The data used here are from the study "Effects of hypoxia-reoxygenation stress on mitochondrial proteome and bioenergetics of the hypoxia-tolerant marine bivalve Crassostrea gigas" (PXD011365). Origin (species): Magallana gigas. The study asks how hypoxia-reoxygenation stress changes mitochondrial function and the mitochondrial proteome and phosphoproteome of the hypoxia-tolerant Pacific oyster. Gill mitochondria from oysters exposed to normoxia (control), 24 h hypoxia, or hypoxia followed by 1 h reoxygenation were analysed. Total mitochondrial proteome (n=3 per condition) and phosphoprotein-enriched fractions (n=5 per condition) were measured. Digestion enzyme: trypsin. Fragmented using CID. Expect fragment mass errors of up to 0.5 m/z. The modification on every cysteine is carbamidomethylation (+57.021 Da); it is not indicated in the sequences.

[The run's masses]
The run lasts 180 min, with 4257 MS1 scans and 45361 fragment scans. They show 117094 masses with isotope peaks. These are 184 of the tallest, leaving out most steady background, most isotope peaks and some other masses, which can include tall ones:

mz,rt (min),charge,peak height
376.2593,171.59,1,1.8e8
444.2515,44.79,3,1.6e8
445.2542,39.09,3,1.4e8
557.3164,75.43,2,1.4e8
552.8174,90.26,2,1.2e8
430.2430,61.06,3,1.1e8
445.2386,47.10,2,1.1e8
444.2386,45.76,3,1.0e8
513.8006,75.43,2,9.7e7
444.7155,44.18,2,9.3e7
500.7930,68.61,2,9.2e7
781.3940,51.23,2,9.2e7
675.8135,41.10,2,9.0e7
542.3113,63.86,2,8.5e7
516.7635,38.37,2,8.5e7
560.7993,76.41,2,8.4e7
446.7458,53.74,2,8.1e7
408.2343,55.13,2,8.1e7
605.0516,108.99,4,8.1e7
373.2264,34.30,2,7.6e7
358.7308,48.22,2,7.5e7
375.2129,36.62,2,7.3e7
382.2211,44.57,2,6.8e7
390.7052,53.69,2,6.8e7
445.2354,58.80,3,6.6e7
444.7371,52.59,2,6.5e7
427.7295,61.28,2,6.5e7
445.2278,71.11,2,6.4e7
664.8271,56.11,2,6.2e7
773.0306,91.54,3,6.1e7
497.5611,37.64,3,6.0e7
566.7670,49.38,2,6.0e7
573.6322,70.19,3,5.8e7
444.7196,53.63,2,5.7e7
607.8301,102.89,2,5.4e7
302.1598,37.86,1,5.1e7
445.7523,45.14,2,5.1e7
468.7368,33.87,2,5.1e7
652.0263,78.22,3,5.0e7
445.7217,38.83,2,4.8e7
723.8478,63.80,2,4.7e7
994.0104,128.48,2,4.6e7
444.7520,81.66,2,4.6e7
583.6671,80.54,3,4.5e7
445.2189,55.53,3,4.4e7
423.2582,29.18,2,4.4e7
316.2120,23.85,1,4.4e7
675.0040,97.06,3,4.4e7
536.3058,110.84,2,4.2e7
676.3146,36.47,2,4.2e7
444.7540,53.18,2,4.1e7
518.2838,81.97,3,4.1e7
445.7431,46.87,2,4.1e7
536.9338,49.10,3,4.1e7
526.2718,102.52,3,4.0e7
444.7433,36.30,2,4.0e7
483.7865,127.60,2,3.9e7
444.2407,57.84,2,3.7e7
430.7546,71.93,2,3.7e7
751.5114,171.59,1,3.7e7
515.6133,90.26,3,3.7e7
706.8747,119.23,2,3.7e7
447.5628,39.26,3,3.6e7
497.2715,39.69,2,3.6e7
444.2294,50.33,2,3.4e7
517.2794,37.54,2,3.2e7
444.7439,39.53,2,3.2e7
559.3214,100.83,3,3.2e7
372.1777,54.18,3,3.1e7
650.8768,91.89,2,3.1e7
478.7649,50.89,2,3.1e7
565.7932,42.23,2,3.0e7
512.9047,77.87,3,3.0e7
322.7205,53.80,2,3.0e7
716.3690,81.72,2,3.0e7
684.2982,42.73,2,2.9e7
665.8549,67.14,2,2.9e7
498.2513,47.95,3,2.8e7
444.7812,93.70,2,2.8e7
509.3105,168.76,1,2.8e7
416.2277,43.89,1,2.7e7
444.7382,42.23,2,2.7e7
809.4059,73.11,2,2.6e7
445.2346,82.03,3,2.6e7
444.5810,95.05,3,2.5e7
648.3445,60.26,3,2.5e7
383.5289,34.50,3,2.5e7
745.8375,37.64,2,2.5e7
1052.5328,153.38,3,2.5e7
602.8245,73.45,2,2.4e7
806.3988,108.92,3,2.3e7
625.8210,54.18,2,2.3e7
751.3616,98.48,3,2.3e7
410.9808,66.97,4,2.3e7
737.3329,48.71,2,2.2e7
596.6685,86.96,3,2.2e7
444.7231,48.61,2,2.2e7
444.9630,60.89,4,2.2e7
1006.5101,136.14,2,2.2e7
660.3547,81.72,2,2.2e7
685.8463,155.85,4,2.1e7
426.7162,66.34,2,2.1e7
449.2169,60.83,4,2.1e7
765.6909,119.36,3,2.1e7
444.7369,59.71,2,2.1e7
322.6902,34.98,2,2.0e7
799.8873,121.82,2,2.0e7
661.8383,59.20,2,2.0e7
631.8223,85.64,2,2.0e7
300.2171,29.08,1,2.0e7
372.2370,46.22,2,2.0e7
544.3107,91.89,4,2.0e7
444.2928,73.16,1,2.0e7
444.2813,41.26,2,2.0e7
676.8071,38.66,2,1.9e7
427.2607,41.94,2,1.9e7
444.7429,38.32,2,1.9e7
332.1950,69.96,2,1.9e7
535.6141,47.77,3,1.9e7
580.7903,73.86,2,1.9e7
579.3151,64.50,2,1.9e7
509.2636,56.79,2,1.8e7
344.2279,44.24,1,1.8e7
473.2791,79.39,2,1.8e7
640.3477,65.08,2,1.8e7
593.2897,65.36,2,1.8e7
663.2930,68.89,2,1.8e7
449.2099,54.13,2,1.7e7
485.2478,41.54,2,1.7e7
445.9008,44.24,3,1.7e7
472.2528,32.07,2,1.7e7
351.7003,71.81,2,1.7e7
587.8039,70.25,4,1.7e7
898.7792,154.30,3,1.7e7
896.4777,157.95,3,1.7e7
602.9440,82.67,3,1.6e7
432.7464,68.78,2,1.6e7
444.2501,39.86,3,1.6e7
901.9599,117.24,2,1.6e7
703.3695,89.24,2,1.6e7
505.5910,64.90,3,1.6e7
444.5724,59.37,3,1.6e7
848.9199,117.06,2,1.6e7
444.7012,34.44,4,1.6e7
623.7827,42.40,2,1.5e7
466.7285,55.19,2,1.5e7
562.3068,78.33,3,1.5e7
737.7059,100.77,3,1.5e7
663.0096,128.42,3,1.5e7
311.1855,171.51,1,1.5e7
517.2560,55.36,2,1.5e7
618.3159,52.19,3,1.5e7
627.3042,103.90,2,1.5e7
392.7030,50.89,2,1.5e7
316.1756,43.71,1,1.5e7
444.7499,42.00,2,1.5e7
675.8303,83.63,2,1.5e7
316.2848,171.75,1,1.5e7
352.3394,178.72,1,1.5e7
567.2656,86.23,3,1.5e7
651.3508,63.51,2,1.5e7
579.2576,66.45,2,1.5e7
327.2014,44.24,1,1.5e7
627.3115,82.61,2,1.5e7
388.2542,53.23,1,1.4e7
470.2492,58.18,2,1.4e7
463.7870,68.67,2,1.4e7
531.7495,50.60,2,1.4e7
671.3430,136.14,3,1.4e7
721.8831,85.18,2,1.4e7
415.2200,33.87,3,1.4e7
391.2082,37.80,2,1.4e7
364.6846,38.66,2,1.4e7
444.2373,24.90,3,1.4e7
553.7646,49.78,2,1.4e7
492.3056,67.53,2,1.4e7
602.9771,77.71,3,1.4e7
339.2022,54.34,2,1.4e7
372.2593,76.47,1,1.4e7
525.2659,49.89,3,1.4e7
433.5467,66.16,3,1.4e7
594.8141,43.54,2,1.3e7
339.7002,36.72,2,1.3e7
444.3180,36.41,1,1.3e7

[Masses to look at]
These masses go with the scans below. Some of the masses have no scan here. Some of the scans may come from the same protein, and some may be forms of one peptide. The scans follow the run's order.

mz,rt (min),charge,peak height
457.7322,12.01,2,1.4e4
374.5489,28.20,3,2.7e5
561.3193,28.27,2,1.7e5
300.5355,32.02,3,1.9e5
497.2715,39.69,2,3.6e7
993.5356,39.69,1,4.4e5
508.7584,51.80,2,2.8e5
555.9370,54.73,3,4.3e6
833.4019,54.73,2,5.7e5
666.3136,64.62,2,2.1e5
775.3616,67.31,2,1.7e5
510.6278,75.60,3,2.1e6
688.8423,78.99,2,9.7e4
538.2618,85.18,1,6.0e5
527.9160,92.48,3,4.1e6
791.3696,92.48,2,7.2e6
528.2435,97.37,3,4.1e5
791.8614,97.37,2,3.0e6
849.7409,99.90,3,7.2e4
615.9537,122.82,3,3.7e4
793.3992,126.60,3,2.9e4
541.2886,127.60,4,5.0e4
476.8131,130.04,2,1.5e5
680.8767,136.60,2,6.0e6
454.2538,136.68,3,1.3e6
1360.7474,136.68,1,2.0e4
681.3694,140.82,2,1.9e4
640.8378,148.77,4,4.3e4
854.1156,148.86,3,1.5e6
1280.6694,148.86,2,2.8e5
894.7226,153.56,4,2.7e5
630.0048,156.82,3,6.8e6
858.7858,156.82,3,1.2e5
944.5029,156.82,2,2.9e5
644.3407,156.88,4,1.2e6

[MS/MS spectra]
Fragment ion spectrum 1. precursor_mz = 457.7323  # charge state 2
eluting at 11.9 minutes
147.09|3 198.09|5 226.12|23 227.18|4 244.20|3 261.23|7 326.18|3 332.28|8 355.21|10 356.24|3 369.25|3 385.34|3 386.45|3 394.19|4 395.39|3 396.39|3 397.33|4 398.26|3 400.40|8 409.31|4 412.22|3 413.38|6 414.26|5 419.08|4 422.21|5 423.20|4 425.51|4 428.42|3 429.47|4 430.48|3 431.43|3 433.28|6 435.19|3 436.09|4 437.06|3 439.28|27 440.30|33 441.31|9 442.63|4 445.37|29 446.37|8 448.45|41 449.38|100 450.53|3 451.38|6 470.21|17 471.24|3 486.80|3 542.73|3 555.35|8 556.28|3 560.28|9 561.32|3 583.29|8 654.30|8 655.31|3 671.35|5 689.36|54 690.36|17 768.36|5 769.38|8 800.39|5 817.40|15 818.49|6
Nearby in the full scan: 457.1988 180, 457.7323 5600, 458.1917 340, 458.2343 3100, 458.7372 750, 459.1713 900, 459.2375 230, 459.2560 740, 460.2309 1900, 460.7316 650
Fragment assignments: {"689.36": "y6", "448.45": "precursor-H2O++", "445.37": "y4", "226.12": "b2", "690.36": "y6 iso1", "470.21": "b4", "817.40": "y7", "355.21": "b3", "560.28": "y5", "654.30": "b6", "446.37": "y4 iso1", "261.23": "y2", "818.49": "y7 iso1", "800.39": "y7-NH3", "768.36": "b7", "671.35": "y6-H2O", "198.09": "a2", "471.24": "b4 iso1", "147.09": "y1", "561.32": "y5 iso1", "356.24": "b3 iso1", "655.31": "b6 iso1"}
Candidate sequences:
1) PKEDSPNK: tentative
2) KPEDSPNK: doubtful
The order of two neighbouring residues is in doubt.

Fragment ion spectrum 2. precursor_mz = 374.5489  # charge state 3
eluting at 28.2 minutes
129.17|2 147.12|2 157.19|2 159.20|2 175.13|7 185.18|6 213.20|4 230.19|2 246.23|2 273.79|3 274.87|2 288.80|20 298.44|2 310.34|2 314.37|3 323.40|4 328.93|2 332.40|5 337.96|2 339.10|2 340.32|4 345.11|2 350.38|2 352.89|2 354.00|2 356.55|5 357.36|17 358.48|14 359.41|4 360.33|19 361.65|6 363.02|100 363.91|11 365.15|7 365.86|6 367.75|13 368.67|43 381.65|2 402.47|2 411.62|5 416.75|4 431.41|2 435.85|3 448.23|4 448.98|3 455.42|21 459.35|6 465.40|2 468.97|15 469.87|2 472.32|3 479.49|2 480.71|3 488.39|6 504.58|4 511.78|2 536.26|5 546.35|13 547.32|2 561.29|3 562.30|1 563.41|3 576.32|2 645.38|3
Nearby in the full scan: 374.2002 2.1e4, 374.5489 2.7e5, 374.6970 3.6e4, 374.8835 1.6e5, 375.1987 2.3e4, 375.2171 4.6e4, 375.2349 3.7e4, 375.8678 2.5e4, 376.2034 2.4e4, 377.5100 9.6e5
Fragment assignments: {"368.67": "precursor-H2O+++", "288.80": "b5++", "360.33": "y3", "546.35": "y5", "459.35": "y4", "332.40": "b6++", "448.23": "b4", "213.20": "b2-NH3", "273.79": "y5++", "547.32": "y5 iso1"}
Candidate sequences:
1) KTAFQSVVNK: confident
From: Oligomycin sensitivity conferral protein (A0A8W8J504, Magallana gigas)

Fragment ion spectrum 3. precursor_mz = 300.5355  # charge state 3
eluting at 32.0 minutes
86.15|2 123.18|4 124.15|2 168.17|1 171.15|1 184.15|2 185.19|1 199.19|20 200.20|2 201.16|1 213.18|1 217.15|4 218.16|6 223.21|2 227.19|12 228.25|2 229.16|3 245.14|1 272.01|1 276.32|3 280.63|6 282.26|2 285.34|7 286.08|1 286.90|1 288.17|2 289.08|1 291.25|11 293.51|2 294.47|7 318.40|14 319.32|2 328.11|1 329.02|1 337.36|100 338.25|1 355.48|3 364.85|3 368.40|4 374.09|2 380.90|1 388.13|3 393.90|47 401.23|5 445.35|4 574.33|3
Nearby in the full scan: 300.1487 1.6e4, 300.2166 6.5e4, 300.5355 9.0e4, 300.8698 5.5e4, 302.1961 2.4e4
Fragment assignments: {"337.36": "y6++", "393.90": "y7++", "199.19": "a2", "227.19": "b2", "445.35": "y4", "574.33": "y5", "223.21": "y4++"}
Candidate sequences:
1) IIVEGIKK: fairly confident
From: Bacterial surface antigen (D15) domain-containing protein (A0A8W8MW13, Magallana gigas)

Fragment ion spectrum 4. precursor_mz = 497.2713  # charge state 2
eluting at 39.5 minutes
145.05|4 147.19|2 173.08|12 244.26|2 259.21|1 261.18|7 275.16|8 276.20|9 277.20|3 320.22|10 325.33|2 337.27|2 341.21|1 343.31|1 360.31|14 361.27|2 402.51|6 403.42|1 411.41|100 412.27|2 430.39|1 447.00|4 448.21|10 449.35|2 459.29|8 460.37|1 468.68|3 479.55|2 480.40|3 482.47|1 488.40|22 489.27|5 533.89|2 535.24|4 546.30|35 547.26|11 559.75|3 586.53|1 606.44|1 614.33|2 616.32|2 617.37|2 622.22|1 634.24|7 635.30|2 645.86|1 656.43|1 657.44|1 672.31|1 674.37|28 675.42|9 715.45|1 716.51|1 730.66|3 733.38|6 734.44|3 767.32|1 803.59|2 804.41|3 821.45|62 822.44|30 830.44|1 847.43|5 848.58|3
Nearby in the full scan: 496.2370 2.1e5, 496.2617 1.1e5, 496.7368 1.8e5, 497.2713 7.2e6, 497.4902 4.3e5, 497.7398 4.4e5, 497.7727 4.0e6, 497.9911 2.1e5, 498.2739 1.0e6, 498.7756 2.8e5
Relative to scan 2, this peptide measures about 128.10 Da lighter. Shared peaks include that scan's y3, y4 and y5. Moved by the same mass: that scan's b4 to 320.22 (b3 here).
Fragment assignments: {"411.41": "y7++", "821.45": "y7", "546.30": "y5", "822.44": "y7 iso1", "674.37": "y6", "488.40": "precursor-H2O++", "360.31": "y3", "173.08": "b2", "547.26": "y5 iso1", "320.22": "b3", "448.21": "b4", "675.42": "y6 iso1", "459.29": "y4", "261.18": "y2", "634.24": "b6", "733.38": "b7", "847.43": "b8", "145.05": "a2", "535.24": "b5", "848.58": "b8 iso1", "804.41": "y7-NH3", "734.44": "b7 iso1", "617.37": "b6-NH3", "635.30": "b6 iso1", "616.32": "b6-H2O", "361.27": "y3 iso1", "449.35": "b4 iso1", "460.37": "y4 iso1"}
Candidate sequences:
1) TAFQSVVNK: confident
From: Oligomycin sensitivity conferral protein (A0A8W8J504, Magallana gigas)

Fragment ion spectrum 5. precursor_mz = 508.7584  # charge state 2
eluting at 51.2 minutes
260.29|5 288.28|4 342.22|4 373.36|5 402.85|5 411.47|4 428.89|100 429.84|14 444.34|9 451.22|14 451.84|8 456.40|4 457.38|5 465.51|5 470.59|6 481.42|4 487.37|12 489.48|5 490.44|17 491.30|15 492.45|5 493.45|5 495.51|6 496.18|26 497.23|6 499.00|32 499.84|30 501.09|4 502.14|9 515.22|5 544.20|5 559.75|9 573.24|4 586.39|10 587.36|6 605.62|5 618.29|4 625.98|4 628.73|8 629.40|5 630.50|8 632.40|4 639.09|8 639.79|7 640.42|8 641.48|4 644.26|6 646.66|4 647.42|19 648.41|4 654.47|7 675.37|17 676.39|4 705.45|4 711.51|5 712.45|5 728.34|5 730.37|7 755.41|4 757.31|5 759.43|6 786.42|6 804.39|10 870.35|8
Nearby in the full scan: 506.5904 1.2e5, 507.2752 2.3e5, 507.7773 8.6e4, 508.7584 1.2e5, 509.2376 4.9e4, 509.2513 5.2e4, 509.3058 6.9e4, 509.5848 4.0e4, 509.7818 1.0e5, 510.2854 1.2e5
Fragment assignments: {"675.37": "y6", "451.22": "y8++", "804.39": "y7", "444.34": "y4", "502.14": "b4", "870.35": "b8", "786.42": "y7-H2O", "644.26": "b6", "757.31": "b7", "373.36": "y3", "260.29": "y2", "573.24": "b5", "342.22": "b3", "676.39": "y6 iso1"}
Candidate sequences:
1) DPECAALIK: confident
From: Osteoclast-stimulating factor 1 (CGI_10005809, K1PA22, Magallana gigas)

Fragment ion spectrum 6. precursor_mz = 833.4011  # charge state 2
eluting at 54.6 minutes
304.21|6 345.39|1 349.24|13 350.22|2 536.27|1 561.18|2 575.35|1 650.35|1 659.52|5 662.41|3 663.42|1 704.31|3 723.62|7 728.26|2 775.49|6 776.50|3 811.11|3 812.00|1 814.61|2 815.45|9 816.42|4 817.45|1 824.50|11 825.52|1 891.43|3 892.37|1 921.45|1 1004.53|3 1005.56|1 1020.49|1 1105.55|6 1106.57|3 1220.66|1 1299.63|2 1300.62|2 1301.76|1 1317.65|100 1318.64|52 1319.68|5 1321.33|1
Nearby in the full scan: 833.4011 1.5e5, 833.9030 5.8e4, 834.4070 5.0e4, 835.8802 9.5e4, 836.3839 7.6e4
Fragment assignments: {"824.50": "precursor-H2O++", "775.49": "b7", "891.43": "y8", "1004.53": "y9", "662.41": "b6", "1005.56": "y9 iso1", "892.37": "y8 iso1", "663.42": "b6 iso1"}
Candidate sequences:
1) NETETSLSSNSELVR: fairly confident
From: a variant or close relative of Protein kinase domain-containing protein (A0A8W8K1H9, Magallana gigas)

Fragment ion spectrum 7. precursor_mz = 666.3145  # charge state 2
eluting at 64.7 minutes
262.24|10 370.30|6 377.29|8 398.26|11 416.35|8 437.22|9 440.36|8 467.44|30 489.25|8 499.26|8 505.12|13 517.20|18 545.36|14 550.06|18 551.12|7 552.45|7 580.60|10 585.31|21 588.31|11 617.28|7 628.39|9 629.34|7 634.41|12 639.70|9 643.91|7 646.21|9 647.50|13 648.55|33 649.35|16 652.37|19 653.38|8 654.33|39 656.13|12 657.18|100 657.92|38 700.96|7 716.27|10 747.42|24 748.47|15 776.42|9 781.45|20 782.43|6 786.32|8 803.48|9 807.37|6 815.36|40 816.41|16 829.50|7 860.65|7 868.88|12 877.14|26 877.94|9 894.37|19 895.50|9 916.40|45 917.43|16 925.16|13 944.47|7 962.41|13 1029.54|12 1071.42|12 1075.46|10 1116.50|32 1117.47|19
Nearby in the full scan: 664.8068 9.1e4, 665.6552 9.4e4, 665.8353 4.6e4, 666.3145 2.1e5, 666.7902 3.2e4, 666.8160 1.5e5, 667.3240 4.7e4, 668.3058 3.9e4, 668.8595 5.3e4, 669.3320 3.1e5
Fragment assignments: {"657.18": "precursor-H2O++", "916.40": "y7", "815.36": "y6", "1116.50": "y9", "1117.47": "y9 iso1", "517.20": "b5", "816.41": "y6 iso1", "917.43": "y7 iso1", "505.12": "y4", "1029.54": "y8", "398.26": "b4-H2O", "262.24": "y2", "646.21": "b6-H2O", "377.29": "y3", "416.35": "b4", "499.26": "b5-H2O", "489.25": "a5"}
Candidate sequences:
1) SQSLTFYQDSR: confident
From: CUB domain-containing protein (A0A8W8JIX7, Magallana gigas)

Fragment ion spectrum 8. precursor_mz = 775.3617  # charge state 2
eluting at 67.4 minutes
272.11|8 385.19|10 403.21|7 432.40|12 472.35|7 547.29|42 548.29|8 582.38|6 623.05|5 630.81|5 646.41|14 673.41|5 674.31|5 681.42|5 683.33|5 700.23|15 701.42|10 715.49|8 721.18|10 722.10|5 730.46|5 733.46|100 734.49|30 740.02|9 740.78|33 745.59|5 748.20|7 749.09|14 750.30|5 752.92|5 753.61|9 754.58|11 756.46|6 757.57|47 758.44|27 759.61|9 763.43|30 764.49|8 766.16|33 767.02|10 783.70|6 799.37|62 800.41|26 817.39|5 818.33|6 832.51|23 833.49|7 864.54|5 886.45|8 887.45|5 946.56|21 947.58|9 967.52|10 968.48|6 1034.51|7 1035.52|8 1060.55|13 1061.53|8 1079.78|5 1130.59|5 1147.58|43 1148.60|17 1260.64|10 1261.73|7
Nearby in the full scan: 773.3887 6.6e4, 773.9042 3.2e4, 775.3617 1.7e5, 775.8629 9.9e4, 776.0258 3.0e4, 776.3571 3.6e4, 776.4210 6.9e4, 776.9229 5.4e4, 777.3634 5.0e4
Fragment assignments: {"733.46": "y7", "799.37": "b7-H2O", "1147.58": "y11", "547.29": "y5", "766.16": "precursor-H2O++", "734.49": "y7 iso1", "832.51": "y8", "946.56": "y9", "1148.60": "y11 iso1", "700.23": "b6-H2O", "646.41": "y6", "1060.55": "y10", "432.40": "y4", "1260.64": "y12", "385.19": "b3-H2O", "947.58": "y9 iso1", "1061.53": "y10 iso1", "548.29": "y5 iso1", "886.45": "b8-H2O", "715.49": "y7-H2O", "272.11": "b2-H2O", "833.49": "y8 iso1", "472.35": "b4-H2O", "1261.73": "y12 iso1", "403.21": "b3", "817.39": "b7", "1130.59": "y11-NH3", "630.81": "y12++"}
Candidate sequences:
1) ECISNNVSVN[+0.9840]GLDK: confident
From: Osteoclast-stimulating factor 1 (CGI_10005809, K1PA22, Magallana gigas)

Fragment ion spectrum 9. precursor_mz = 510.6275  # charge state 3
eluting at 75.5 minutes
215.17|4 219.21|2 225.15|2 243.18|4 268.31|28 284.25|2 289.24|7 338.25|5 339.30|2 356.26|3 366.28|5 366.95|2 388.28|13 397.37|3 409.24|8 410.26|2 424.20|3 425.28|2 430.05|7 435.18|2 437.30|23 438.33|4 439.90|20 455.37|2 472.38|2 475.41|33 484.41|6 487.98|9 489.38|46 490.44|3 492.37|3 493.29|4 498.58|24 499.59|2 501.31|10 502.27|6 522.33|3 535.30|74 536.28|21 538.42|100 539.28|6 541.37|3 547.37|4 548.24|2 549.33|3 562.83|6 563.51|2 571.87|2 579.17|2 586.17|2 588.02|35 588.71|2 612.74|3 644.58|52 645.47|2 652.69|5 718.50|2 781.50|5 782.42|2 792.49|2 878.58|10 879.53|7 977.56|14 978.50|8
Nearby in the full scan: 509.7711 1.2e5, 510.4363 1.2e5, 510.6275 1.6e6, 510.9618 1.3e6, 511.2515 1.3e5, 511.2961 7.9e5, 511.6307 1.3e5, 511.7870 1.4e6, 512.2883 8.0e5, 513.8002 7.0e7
Fragment assignments: {"538.42": "y9++", "535.30": "y4", "644.58": "y11++", "489.38": "b9-H2O++", "588.02": "y10++", "268.31": "y4++", "498.58": "b9++", "437.30": "b4-H2O", "536.28": "y4 iso1", "439.90": "b8-H2O++", "977.56": "b9-H2O", "388.28": "y3", "878.58": "b8-H2O", "487.98": "y8++", "978.50": "b9-H2O iso1", "289.24": "y2", "366.28": "y6++", "338.25": "b3-H2O", "243.18": "b2", "438.33": "b4-H2O iso1", "215.17": "a2", "356.26": "b3", "455.37": "b4", "571.87": "b10++", "225.15": "b2-H2O"}
Candidate sequences:
1) EILVTKDPVFVNR: confident
From: Uncharacterized protein (CGI_10017533, K1R6I6, Magallana gigas)

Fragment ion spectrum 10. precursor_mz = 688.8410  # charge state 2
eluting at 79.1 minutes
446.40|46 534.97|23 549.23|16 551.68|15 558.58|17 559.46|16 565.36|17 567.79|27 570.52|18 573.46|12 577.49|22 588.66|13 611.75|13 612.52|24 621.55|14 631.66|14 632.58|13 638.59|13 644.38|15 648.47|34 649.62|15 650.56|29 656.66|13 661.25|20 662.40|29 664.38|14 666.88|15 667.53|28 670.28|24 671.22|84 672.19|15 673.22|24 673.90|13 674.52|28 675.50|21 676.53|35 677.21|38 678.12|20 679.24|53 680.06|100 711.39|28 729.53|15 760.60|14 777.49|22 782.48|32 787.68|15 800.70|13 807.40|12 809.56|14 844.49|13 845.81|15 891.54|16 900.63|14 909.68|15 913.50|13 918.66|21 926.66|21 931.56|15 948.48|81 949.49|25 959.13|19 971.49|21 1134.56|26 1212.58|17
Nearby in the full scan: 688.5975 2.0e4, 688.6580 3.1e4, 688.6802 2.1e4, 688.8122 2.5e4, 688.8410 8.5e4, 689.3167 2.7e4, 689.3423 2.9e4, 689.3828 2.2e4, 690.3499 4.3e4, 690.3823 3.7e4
Fragment assignments: {"680.06": "precursor-H2O++", "948.48": "y9", "446.40": "y4", "648.47": "y6", "782.48": "b8-H2O", "711.39": "b7-H2O", "1134.56": "y11", "949.49": "y9 iso1", "777.49": "y7", "577.49": "y5", "1212.58": "b12-H2O", "891.54": "y8", "649.62": "y6 iso1", "931.56": "y9-NH3 or b9", "913.50": "b9-H2O"}
Candidate sequences:
1) ELGEGNEAMSLVK: confident
From: Villin-1 (CGI_10025594, K1RGK4, Magallana gigas)

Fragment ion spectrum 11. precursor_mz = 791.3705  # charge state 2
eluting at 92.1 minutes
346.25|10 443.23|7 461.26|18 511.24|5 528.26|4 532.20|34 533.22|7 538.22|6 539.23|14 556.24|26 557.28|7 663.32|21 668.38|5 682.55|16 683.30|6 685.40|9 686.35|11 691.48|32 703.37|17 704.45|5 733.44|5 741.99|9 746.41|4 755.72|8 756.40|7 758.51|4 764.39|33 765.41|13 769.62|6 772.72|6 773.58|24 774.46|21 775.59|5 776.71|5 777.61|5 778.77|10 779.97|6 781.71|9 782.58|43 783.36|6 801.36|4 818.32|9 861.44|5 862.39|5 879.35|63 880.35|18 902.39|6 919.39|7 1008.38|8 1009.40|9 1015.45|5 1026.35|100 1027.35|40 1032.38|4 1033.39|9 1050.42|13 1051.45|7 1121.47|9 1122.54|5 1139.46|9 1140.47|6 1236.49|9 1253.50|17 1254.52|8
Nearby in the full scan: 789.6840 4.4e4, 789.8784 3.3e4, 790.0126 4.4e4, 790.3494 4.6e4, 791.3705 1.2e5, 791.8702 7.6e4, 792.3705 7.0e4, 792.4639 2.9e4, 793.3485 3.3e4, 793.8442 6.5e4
Fragment assignments: {"1026.35": "y9", "879.35": "y8", "782.58": "precursor-H2O++", "1027.35": "y9 iso1", "532.20": "y5", "764.39": "y7", "691.48": "y12++", "556.24": "b5", "663.32": "y6", "880.35": "y8 iso1", "461.26": "y4", "1253.50": "y11", "703.37": "b6", "539.23": "b5-NH3", "1050.42": "b9", "765.41": "y7 iso1", "686.35": "b6-NH3", "346.25": "y3", "1033.39": "b9-NH3", "818.32": "b7", "1009.40": "y9-NH3", "1121.47": "b10", "741.99": "y13++", "1236.49": "b11", "1139.46": "y10", "685.40": "b6-H2O", "1008.38": "y9-H2O", "1254.52": "y11 iso1", "533.22": "y5 iso1", "1051.45": "b9 iso1", "919.39": "b8", "443.23": "b4", "557.28": "b5 iso1", "902.39": "b8-NH3", "1140.47": "y10 iso1", "538.22": "b5-H2O", "704.45": "b6 iso1", "862.39": "y8-NH3", "861.44": "y8-H2O", "528.26": "a5", "746.41": "y7-H2O", "1032.38": "b9-H2O", "801.36": "b7-NH3"}
Candidate sequences:
1) VTQNLFDTMADNGR: confident
From: Oligomycin sensitivity conferral protein (A0A8W8J504, Magallana gigas)

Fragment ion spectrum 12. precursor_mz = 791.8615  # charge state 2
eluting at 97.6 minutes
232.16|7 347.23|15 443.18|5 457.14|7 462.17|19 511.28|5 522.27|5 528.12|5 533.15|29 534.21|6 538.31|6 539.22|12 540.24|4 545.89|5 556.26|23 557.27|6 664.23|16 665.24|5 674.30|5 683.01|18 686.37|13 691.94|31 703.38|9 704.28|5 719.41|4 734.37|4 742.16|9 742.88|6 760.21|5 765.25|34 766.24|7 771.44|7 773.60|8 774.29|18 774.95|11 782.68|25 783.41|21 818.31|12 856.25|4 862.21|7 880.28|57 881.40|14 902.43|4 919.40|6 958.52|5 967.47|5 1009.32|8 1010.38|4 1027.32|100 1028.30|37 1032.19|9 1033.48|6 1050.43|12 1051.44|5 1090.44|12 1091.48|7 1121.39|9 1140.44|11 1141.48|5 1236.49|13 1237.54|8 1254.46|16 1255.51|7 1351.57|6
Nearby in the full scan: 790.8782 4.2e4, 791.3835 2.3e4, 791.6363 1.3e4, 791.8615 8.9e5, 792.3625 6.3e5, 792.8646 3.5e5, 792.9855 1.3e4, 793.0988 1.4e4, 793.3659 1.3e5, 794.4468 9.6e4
Compared with scan 11, this peptide measures about 0.98 Da heavier. Recurring here: scan 11's b6, b7, b8, b9, b10, b11, y12++ and y13++.
Fragment assignments: {"1027.32": "y9", "880.28": "y8", "1028.30": "y9 iso1", "765.25": "y7", "691.94": "y12++", "533.15": "y5", "782.68": "precursor-H2O++", "556.26": "b5", "462.17": "y4", "1254.46": "y11", "664.23": "y6", "347.23": "y3", "881.40": "y8 iso1", "1236.49": "b11", "686.37": "b6-NH3", "539.22": "b5-NH3", "1050.43": "b9", "818.31": "b7", "1140.44": "y10", "1121.39": "b10", "703.38": "b6", "742.16": "y13++", "1009.32": "y9-H2O", "232.16": "y2", "766.24": "y7 iso1", "862.21": "y8-H2O", "1255.51": "y11 iso1", "534.21": "y5 iso1", "557.27": "b5 iso1", "1351.57": "b12", "919.40": "b8", "538.31": "b5-H2O", "1033.48": "b9-NH3", "1141.48": "y10 iso1", "443.18": "b4", "665.24": "y6 iso1", "1051.44": "b9 iso1", "704.28": "b6 iso1", "540.24": "b5-NH3 iso1", "902.43": "b8-NH3"}
Candidate sequences:
1) VTQNLFDTMADN[+0.9840]GR: confident
From: Oligomycin sensitivity conferral protein (A0A8W8J504, Magallana gigas)

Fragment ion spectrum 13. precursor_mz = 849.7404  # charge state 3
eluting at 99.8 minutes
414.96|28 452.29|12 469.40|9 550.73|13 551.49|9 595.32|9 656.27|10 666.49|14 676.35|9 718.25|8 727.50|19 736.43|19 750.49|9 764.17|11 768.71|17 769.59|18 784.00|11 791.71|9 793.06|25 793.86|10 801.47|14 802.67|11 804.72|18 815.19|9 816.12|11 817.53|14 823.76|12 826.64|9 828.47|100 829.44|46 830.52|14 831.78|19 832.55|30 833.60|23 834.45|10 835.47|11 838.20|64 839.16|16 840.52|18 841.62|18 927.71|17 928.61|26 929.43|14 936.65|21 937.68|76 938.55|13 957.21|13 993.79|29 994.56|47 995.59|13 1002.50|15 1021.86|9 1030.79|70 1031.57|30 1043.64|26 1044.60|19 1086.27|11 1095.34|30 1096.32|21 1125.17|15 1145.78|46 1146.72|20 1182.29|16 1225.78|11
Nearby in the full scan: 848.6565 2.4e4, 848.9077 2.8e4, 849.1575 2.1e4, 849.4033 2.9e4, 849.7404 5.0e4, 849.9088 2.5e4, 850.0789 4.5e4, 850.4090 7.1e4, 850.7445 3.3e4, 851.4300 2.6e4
Fragment assignments: {"937.68": "y8", "1043.64": "y18++", "936.65": "y16++", "727.50": "y6", "840.52": "y7", "1182.29": "y20++", "1002.50": "b9-NH3", "1125.17": "y19++", "938.55": "y8 iso1", "1225.78": "y21++", "676.35": "b6"}
Candidate sequences:
1) PSNYVDQNTEAIDYPLHEASKR: confident
From: Osteoclast-stimulating factor 1 (CGI_10005809, K1PA22, Magallana gigas)

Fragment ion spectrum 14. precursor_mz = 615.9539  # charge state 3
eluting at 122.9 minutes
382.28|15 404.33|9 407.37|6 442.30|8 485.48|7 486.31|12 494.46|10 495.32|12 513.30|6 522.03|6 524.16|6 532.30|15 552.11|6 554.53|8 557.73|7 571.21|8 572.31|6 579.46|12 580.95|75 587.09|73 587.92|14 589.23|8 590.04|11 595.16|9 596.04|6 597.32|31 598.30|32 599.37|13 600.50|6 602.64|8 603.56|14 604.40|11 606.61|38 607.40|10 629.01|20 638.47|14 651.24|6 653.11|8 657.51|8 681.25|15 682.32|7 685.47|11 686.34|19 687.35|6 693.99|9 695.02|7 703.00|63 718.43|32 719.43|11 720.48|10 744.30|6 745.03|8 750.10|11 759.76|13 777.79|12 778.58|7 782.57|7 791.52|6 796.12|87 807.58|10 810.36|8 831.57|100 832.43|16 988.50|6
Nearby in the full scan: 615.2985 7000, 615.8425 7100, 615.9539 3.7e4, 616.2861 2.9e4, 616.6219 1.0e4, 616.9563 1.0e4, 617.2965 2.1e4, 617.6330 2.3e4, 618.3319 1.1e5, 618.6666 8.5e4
Fragment assignments: {"831.57": "y13++", "796.12": "y12++", "580.95": "y9++", "587.09": "y14+++", "703.00": "y11++", "686.34": "b6", "638.47": "y10++", "685.47": "y5", "571.21": "b5", "442.30": "b4", "407.37": "y3", "687.35": "b6 iso1"}
Candidate sequences:
1) SPAWEDGRDFYDFIK: confident
From: Glutamate receptor, ionotropic kainate 2 (CGI_10006845, K1PEX2, Magallana gigas)

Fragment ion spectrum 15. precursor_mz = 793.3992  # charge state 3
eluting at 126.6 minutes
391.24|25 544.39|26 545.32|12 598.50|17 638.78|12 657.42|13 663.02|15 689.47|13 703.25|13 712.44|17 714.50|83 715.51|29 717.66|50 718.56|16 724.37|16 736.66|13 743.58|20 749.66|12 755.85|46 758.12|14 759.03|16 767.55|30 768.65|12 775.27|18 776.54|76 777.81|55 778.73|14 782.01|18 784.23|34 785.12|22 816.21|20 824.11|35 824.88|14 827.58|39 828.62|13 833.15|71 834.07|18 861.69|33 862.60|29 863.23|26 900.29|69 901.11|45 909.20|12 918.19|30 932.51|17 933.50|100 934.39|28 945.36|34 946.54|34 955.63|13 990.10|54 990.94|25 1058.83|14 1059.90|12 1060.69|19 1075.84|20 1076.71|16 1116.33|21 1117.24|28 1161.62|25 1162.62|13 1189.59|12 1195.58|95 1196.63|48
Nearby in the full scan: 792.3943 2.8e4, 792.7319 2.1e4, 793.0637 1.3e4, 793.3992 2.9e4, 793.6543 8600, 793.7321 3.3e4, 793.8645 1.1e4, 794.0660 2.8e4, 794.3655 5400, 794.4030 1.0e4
Fragment assignments: {"714.50": "y7", "776.54": "b14++", "833.15": "b15++", "717.66": "y13++", "827.58": "y8", "824.11": "b15-H2O++", "946.54": "b18++", "945.36": "b9", "861.69": "b16++", "767.55": "b14-H2O++", "918.19": "b17++", "715.51": "y7 iso1", "544.39": "y5", "1116.33": "y21++", "712.44": "b13++", "1058.83": "y20++", "657.42": "y6", "955.63": "y9", "828.62": "y8 iso1", "1189.59": "b11 or y11", "545.32": "y5 iso1", "638.78": "b12++"}
Candidate sequences:
1) FDSSADHGQPFSFQLGIGQVIK: confident
From: peptidylprolyl isomerase (CGI_10005346, K1PUI4, Magallana gigas)

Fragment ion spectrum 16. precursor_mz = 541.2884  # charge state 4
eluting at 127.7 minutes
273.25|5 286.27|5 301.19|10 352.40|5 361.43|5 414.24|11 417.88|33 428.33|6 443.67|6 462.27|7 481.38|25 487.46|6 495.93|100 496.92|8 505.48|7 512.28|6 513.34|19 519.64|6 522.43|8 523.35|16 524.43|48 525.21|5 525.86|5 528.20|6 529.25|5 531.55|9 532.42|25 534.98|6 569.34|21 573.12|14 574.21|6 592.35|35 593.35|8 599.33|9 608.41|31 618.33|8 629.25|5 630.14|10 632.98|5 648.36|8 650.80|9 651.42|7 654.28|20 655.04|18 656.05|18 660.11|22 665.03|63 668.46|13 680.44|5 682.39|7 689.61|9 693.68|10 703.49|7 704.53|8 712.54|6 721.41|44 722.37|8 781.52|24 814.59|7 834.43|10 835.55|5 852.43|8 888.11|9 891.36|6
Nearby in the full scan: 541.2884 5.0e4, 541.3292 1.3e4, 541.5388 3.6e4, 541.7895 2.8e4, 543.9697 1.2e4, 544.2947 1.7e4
Fragment assignments: {"665.03": "b13++", "721.41": "y6", "592.35": "y5", "417.88": "y7++", "608.41": "b12++", "569.34": "b6-NH3", "513.34": "b10-H2O++", "834.43": "y7", "599.33": "b12-H2O++", "888.11": "b17++", "722.37": "y6 iso1", "593.35": "y5 iso1", "522.43": "b10++", "814.59": "b16++", "835.55": "y7 iso1"}
Candidate sequences:
1) ALDANTSKELN[+0.9840]GILEGFLQK: leaning
2) ALDAN[+0.9840]TSKELNGILEGFLQK: doubtful
The site of the modification is ambiguous.
From: Oligomycin sensitivity conferral protein (A0A8W8J504, Magallana gigas), if the peptide is right

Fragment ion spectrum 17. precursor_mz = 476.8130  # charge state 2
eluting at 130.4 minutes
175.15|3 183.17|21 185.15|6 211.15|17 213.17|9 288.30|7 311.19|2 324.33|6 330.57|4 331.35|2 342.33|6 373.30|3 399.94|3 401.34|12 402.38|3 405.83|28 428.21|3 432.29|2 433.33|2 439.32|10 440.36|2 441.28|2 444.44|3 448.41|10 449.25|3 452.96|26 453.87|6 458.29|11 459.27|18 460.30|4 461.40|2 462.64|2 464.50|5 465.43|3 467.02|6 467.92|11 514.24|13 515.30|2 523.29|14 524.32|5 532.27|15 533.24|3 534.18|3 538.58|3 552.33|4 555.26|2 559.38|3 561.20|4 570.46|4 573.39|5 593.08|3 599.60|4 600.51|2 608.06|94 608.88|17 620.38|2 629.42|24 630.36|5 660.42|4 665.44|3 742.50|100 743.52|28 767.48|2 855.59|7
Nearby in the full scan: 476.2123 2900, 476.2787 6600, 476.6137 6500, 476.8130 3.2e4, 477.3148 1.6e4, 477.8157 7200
Fragment assignments: {"742.50": "y6", "743.52": "y6 iso1", "629.42": "y5", "183.17": "a2", "211.15": "b2", "401.34": "y3", "467.92": "precursor-H2O++", "439.32": "b4", "288.30": "y2", "855.59": "y7", "324.33": "b3", "630.36": "y5 iso1", "552.33": "b5", "665.44": "b6", "402.38": "y3 iso1", "175.15": "y1", "440.36": "b4 iso1"}
Candidate sequences:
1) PILDILLR: fairly confident
From: Calcium-binding protein 39 (A0A8W8IU11, Magallana gigas)

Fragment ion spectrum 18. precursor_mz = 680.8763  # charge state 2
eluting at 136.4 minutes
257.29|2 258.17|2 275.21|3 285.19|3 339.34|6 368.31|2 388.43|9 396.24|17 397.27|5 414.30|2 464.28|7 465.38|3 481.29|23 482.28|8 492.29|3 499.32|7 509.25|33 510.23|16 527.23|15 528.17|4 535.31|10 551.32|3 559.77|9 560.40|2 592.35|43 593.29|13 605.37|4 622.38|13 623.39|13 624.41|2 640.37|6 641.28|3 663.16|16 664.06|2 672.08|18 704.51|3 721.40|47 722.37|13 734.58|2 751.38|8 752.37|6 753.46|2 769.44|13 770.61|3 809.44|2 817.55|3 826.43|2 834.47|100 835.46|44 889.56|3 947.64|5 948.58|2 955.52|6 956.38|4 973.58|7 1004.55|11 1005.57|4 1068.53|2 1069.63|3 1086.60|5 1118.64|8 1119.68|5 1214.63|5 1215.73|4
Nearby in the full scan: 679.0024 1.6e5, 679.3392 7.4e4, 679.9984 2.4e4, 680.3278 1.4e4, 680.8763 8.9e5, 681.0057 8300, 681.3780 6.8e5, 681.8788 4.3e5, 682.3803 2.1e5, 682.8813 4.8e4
Fragment assignments: {"834.47": "y7", "721.40": "y6", "835.46": "y7 iso1", "592.35": "y5", "509.25": "b5-H2O", "672.08": "precursor-H2O++", "396.24": "b4-H2O", "527.23": "b5", "593.29": "y5 iso1", "722.37": "y6 iso1", "623.39": "b6-NH3", "622.38": "b6-H2O", "769.44": "b7", "1004.55": "y9", "535.31": "y4", "388.43": "y3", "559.77": "y10++", "751.38": "b7-H2O", "1118.64": "y10", "499.32": "a5", "973.58": "b9", "640.37": "b6", "955.52": "b9-H2O", "1214.63": "b11", "1086.60": "b10", "1119.68": "y10 iso1", "947.64": "y8", "1005.57": "y9 iso1", "1215.73": "b11 iso1", "528.17": "b5 iso1", "1069.63": "b10-NH3", "641.28": "b6 iso1", "770.61": "b7 iso1", "275.21": "y2", "817.55": "y7-NH3", "624.41": "b6-NH3 iso1", "826.43": "b8", "1068.53": "b10-H2O", "258.17": "y2-NH3", "948.58": "y8 iso1", "414.30": "b4", "809.44": "b8-NH3"}
Candidate sequences:
1) ELNGILEGFLQK: confident
From: Oligomycin sensitivity conferral protein (A0A8W8J504, Magallana gigas)

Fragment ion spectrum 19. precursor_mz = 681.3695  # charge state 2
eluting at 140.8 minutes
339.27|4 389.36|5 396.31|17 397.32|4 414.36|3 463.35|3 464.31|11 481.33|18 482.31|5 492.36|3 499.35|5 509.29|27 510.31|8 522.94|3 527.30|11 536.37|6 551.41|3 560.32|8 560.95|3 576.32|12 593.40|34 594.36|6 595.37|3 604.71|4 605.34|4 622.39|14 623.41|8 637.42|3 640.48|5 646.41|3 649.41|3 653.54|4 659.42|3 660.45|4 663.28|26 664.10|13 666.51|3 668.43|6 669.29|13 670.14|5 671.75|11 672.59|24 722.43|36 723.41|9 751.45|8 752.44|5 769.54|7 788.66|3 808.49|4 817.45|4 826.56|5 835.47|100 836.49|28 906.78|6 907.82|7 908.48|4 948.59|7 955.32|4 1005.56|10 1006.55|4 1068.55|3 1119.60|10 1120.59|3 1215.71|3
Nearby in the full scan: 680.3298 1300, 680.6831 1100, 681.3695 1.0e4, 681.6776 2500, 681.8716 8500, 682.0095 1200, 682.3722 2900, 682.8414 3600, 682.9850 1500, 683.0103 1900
Relative to scan 18, the neutral mass is about 0.99 Da heavier. The peaks in common include scan 18's b4, b5, b6, b7 and b8.
Fragment assignments: {"835.47": "y7", "722.43": "y6", "593.40": "y5", "836.49": "y7 iso1", "509.29": "b5-H2O", "672.59": "precursor-H2O++", "396.31": "b4-H2O", "622.39": "b6-H2O", "576.32": "y5-NH3", "527.30": "b5", "1005.56": "y9", "1119.60": "y10", "723.41": "y6 iso1", "560.32": "y10++", "751.45": "b7-H2O", "948.59": "y8", "769.54": "b7", "594.36": "y5 iso1", "536.37": "y4", "640.48": "b6", "499.35": "a5", "826.56": "b8", "389.36": "y3", "339.27": "b3-H2O", "808.49": "b8-H2O", "817.45": "y7-H2O", "1006.55": "y9 iso1", "1120.59": "y10 iso1", "414.36": "b4", "1068.55": "b10-H2O"}
Candidate sequences:
1) ELNGILEGFLQ[+0.9840]K: confident
From: Oligomycin sensitivity conferral protein (A0A8W8J504, Magallana gigas)

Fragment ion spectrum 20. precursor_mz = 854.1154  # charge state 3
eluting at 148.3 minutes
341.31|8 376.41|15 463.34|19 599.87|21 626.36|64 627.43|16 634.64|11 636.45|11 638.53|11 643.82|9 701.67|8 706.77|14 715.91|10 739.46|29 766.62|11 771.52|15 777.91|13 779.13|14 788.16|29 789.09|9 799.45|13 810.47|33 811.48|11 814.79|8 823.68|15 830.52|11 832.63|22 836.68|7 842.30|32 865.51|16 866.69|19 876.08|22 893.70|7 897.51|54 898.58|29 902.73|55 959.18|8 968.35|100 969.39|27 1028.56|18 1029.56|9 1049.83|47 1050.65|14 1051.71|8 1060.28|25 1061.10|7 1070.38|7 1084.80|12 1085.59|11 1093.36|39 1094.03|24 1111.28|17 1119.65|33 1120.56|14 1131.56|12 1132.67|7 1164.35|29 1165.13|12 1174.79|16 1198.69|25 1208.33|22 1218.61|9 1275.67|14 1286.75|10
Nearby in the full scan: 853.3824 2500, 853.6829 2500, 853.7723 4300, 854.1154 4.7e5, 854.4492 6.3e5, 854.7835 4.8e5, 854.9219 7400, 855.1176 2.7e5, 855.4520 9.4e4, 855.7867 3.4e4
Fragment assignments: {"968.35": "b19++ or y10", "626.36": "y6", "902.73": "b18-H2O++", "897.51": "y9", "1049.83": "b20++", "1093.36": "b21++", "810.47": "y8", "1119.65": "b22-H2O++", "898.58": "y9 iso1", "788.16": "b15-H2O++", "1164.35": "b23++", "739.46": "y7", "1060.28": "y21++", "1198.69": "b11", "876.08": "b17++", "832.63": "b16++", "463.34": "y5", "1028.56": "b9", "1174.79": "y23++", "865.51": "b8", "627.43": "y6 iso1", "823.68": "b16-H2O++", "1275.67": "y13", "1131.56": "y11", "811.48": "y8 iso1", "638.53": "y13++ or b6", "634.64": "b12-H2O++", "1029.56": "b9 iso1", "1218.61": "y12", "959.18": "b19-H2O++", "341.31": "b3", "1132.67": "y11 iso1"}
Candidate sequences:
1) LVQTPVQVYGLSGSYASALYSAASK: confident
From: Oligomycin sensitivity conferral protein (A0A8W8J504, Magallana gigas)

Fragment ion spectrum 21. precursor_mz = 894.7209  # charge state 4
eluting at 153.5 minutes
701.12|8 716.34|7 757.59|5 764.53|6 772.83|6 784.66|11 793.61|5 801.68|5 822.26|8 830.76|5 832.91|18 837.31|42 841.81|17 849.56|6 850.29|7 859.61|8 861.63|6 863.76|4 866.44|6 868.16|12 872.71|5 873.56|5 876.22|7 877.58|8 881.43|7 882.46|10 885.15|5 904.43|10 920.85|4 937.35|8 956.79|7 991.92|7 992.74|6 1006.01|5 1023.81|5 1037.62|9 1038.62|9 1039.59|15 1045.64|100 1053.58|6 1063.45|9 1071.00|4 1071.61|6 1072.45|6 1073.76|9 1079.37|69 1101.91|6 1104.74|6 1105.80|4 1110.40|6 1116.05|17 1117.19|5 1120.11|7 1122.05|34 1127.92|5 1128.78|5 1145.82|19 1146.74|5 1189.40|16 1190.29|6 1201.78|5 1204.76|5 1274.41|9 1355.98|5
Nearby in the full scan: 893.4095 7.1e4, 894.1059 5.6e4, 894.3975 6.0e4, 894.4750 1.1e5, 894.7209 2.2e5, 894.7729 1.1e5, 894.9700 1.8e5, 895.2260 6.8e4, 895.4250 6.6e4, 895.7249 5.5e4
Fragment assignments: {"1045.64": "y30+++", "1079.37": "y31+++", "1122.05": "y32+++", "1145.82": "y22++", "1189.40": "y23++", "1274.41": "y25++", "1073.76": "y20++", "877.58": "y16++"}
Candidate sequences:
1) LVQTPVQVYGLSGSYASALYSAASKQKSLDSVEK as its M+1 isotope: tentative
2) LVQ[+0.9840]TPVQVYGLSGSYASALYSAASKQKSLDSVEK: doubtful
3) LVQTPVQ[+0.9840]VYGLSGSYASALYSAASKQKSLDSVEK: doubtful
A deamidated peptide is hard to tell from a heavier isotope of the unmodified one.
From: Oligomycin sensitivity conferral protein (A0A8W8J504, Magallana gigas)

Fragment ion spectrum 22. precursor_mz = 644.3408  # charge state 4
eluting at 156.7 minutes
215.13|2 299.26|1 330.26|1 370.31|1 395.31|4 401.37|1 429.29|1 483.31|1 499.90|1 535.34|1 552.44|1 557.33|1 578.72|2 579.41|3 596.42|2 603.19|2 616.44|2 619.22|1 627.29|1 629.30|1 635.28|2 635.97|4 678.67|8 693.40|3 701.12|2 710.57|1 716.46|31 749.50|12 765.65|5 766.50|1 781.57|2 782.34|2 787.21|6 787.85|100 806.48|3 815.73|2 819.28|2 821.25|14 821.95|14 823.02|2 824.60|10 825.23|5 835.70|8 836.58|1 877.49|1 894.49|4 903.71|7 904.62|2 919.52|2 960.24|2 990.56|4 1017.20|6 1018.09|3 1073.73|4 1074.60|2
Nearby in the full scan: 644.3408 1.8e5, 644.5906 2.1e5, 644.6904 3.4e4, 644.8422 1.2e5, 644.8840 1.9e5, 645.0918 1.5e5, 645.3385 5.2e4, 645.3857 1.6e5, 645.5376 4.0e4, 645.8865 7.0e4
Fragment assignments: {"787.85": "y20+++", "716.46": "y18+++", "821.95": "y14++", "821.25": "y21+++", "749.50": "y19+++", "903.71": "y15++", "1017.20": "y17++", "765.65": "y13++", "894.49": "y15-H2O++", "1073.73": "y18++", "960.24": "y16++", "215.13": "b2"}
Candidate sequences:
1) LTDVINLYLELMSAHRGEVICK: confident
From: Oligomycin sensitivity conferral protein (A0A8W8J504, Magallana gigas)

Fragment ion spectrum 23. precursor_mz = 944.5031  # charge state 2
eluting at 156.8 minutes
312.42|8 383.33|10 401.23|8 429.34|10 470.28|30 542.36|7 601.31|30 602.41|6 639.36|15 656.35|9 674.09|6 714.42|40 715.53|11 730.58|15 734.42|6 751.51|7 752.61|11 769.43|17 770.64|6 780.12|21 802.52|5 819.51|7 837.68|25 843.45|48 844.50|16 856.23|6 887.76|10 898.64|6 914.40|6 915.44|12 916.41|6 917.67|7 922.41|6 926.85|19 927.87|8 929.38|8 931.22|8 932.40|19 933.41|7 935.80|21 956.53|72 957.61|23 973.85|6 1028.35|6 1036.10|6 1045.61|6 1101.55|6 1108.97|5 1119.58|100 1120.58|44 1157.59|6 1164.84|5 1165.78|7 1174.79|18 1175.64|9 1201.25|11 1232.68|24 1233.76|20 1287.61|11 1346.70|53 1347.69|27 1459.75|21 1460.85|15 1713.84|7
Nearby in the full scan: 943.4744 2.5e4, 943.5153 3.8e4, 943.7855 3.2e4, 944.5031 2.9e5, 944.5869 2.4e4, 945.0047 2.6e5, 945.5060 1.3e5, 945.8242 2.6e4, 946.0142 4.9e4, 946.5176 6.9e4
Fragment assignments: {"1119.58": "y9", "956.53": "y8", "1346.70": "y11", "843.45": "y7", "1120.58": "y9 iso1", "714.42": "y6", "470.28": "y4", "601.31": "y5", "1347.69": "y11 iso1", "837.68": "y14++", "1232.68": "y10", "957.61": "y8 iso1", "780.12": "y13++", "935.80": "precursor-H2O++", "1459.75": "y12", "1233.76": "y10 iso1", "932.40": "b8", "1174.79": "b10", "769.43": "b7", "844.50": "y7 iso1", "730.58": "y12++", "1460.85": "y12 iso1", "639.36": "b6-NH3", "915.44": "b8-NH3", "1287.61": "b11", "715.53": "y6 iso1", "383.33": "y3", "429.34": "b4", "1175.64": "b10 iso1", "656.35": "b6", "401.23": "a4", "933.41": "b8 iso1", "1713.84": "b15", "751.51": "b7-H2O", "542.36": "b5", "1045.61": "b9", "914.40": "b8-H2O", "1157.59": "b10-NH3", "1101.55": "y9-H2O", "916.41": "b8-NH3 iso1", "674.09": "y11++", "602.41": "y5 iso1"}
Candidate sequences:
1) LTDVINLYLELMSAHR: confident
From: Oligomycin sensitivity conferral protein (A0A8W8J504, Magallana gigas)

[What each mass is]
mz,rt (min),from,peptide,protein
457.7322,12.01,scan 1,PKEDSPNK (only a guess),-
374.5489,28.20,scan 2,KTAFQSVVNK,Oligomycin sensitivity conferral protein (A0A8W8J504)
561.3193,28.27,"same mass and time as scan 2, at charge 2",KTAFQSVVNK,Oligomycin sensitivity conferral protein (A0A8W8J504)
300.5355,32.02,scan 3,IIVEGIKK,Bacterial surface antigen (D15) domain-containing protein (A0A8W8MW13)
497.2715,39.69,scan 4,TAFQSVVNK,Oligomycin sensitivity conferral protein (A0A8W8J504)
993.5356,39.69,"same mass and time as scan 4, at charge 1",TAFQSVVNK,Oligomycin sensitivity conferral protein (A0A8W8J504)
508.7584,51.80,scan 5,DPECAALIK,Osteoclast-stimulating factor 1 (K1PA22)
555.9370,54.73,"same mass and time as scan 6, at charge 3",NETETSLSSNSELVR,a variant or close relative of Protein kinase domain-containing protein (A0A8W8K1H9)
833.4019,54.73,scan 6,NETETSLSSNSELVR,a variant or close relative of Protein kinase domain-containing protein (A0A8W8K1H9)
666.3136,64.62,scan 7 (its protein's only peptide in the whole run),SQSLTFYQDSR,CUB domain-containing protein (A0A8W8JIX7) (rests on one peptide)
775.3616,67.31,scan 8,ECISNNVSVN[+0.9840]GLDK,Osteoclast-stimulating factor 1 (K1PA22)
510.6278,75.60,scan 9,EILVTKDPVFVNR,Uncharacterized protein (K1R6I6)
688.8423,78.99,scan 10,ELGEGNEAMSLVK,Villin-1 (K1RGK4)
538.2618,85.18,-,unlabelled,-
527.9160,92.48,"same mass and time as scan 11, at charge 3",VTQNLFDTMADNGR,Oligomycin sensitivity conferral protein (A0A8W8J504)
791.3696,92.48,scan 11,VTQNLFDTMADNGR,Oligomycin sensitivity conferral protein (A0A8W8J504)
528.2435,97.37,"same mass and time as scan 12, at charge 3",VTQNLFDTMADN[+0.9840]GR,Oligomycin sensitivity conferral protein (A0A8W8J504)
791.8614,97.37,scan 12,VTQNLFDTMADN[+0.9840]GR,Oligomycin sensitivity conferral protein (A0A8W8J504)
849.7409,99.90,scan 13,PSNYVDQNTEAIDYPLHEASKR,Osteoclast-stimulating factor 1 (K1PA22)
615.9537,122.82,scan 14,SPAWEDGRDFYDFIK,"Glutamate receptor, ionotropic kainate 2 (K1PEX2)"
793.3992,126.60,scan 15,FDSSADHGQPFSFQLGIGQVIK,peptidylprolyl isomerase (K1PUI4)
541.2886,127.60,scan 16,ALDANTSKELN[+0.9840]GILEGFLQK (uncertain),"Oligomycin sensitivity conferral protein (A0A8W8J504), if the peptide is right"
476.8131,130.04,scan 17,PILDILLR,Calcium-binding protein 39 (A0A8W8IU11)
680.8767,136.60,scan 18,ELNGILEGFLQK,Oligomycin sensitivity conferral protein (A0A8W8J504)
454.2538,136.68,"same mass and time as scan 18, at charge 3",ELNGILEGFLQK,Oligomycin sensitivity conferral protein (A0A8W8J504)
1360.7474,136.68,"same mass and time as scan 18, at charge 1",ELNGILEGFLQK,Oligomycin sensitivity conferral protein (A0A8W8J504)
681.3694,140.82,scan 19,ELNGILEGFLQ[+0.9840]K,Oligomycin sensitivity conferral protein (A0A8W8J504)
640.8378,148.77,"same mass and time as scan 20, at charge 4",LVQTPVQVYGLSGSYASALYSAASK,Oligomycin sensitivity conferral protein (A0A8W8J504)
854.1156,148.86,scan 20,LVQTPVQVYGLSGSYASALYSAASK,Oligomycin sensitivity conferral protein (A0A8W8J504)
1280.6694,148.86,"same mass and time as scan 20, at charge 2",LVQTPVQVYGLSGSYASALYSAASK,Oligomycin sensitivity conferral protein (A0A8W8J504)
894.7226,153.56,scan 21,LVQTPVQVYGLSGSYASALYSAASKQKSLDSVEK as its M+1 isotope (uncertain),Oligomycin sensitivity conferral protein (A0A8W8J504)
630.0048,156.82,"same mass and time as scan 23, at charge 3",LTDVINLYLELMSAHR,Oligomycin sensitivity conferral protein (A0A8W8J504)
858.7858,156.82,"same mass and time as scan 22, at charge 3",LTDVINLYLELMSAHRGEVICK,Oligomycin sensitivity conferral protein (A0A8W8J504)
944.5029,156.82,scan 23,LTDVINLYLELMSAHR,Oligomycin sensitivity conferral protein (A0A8W8J504)
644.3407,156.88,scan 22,LTDVINLYLELMSAHRGEVICK,Oligomycin sensitivity conferral protein (A0A8W8J504)

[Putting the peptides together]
- Scans 2, 4, 11, 12, 18, 19, 20, 21, 22 and 23: 8 peptides of Oligomycin sensitivity conferral protein (A0A8W8J504, Magallana gigas). These scans cover residues 22-55, 85-94, 100-113, 117-138 and 152-163 of its 210 residues. Scan 16 may belong here too.
- Scans 5, 8 and 13: 3 peptides of Osteoclast-stimulating factor 1 (CGI_10005809, K1PA22, Magallana gigas). These scans cover residues 68-89, 97-110 and 187-195 of its 215 residues.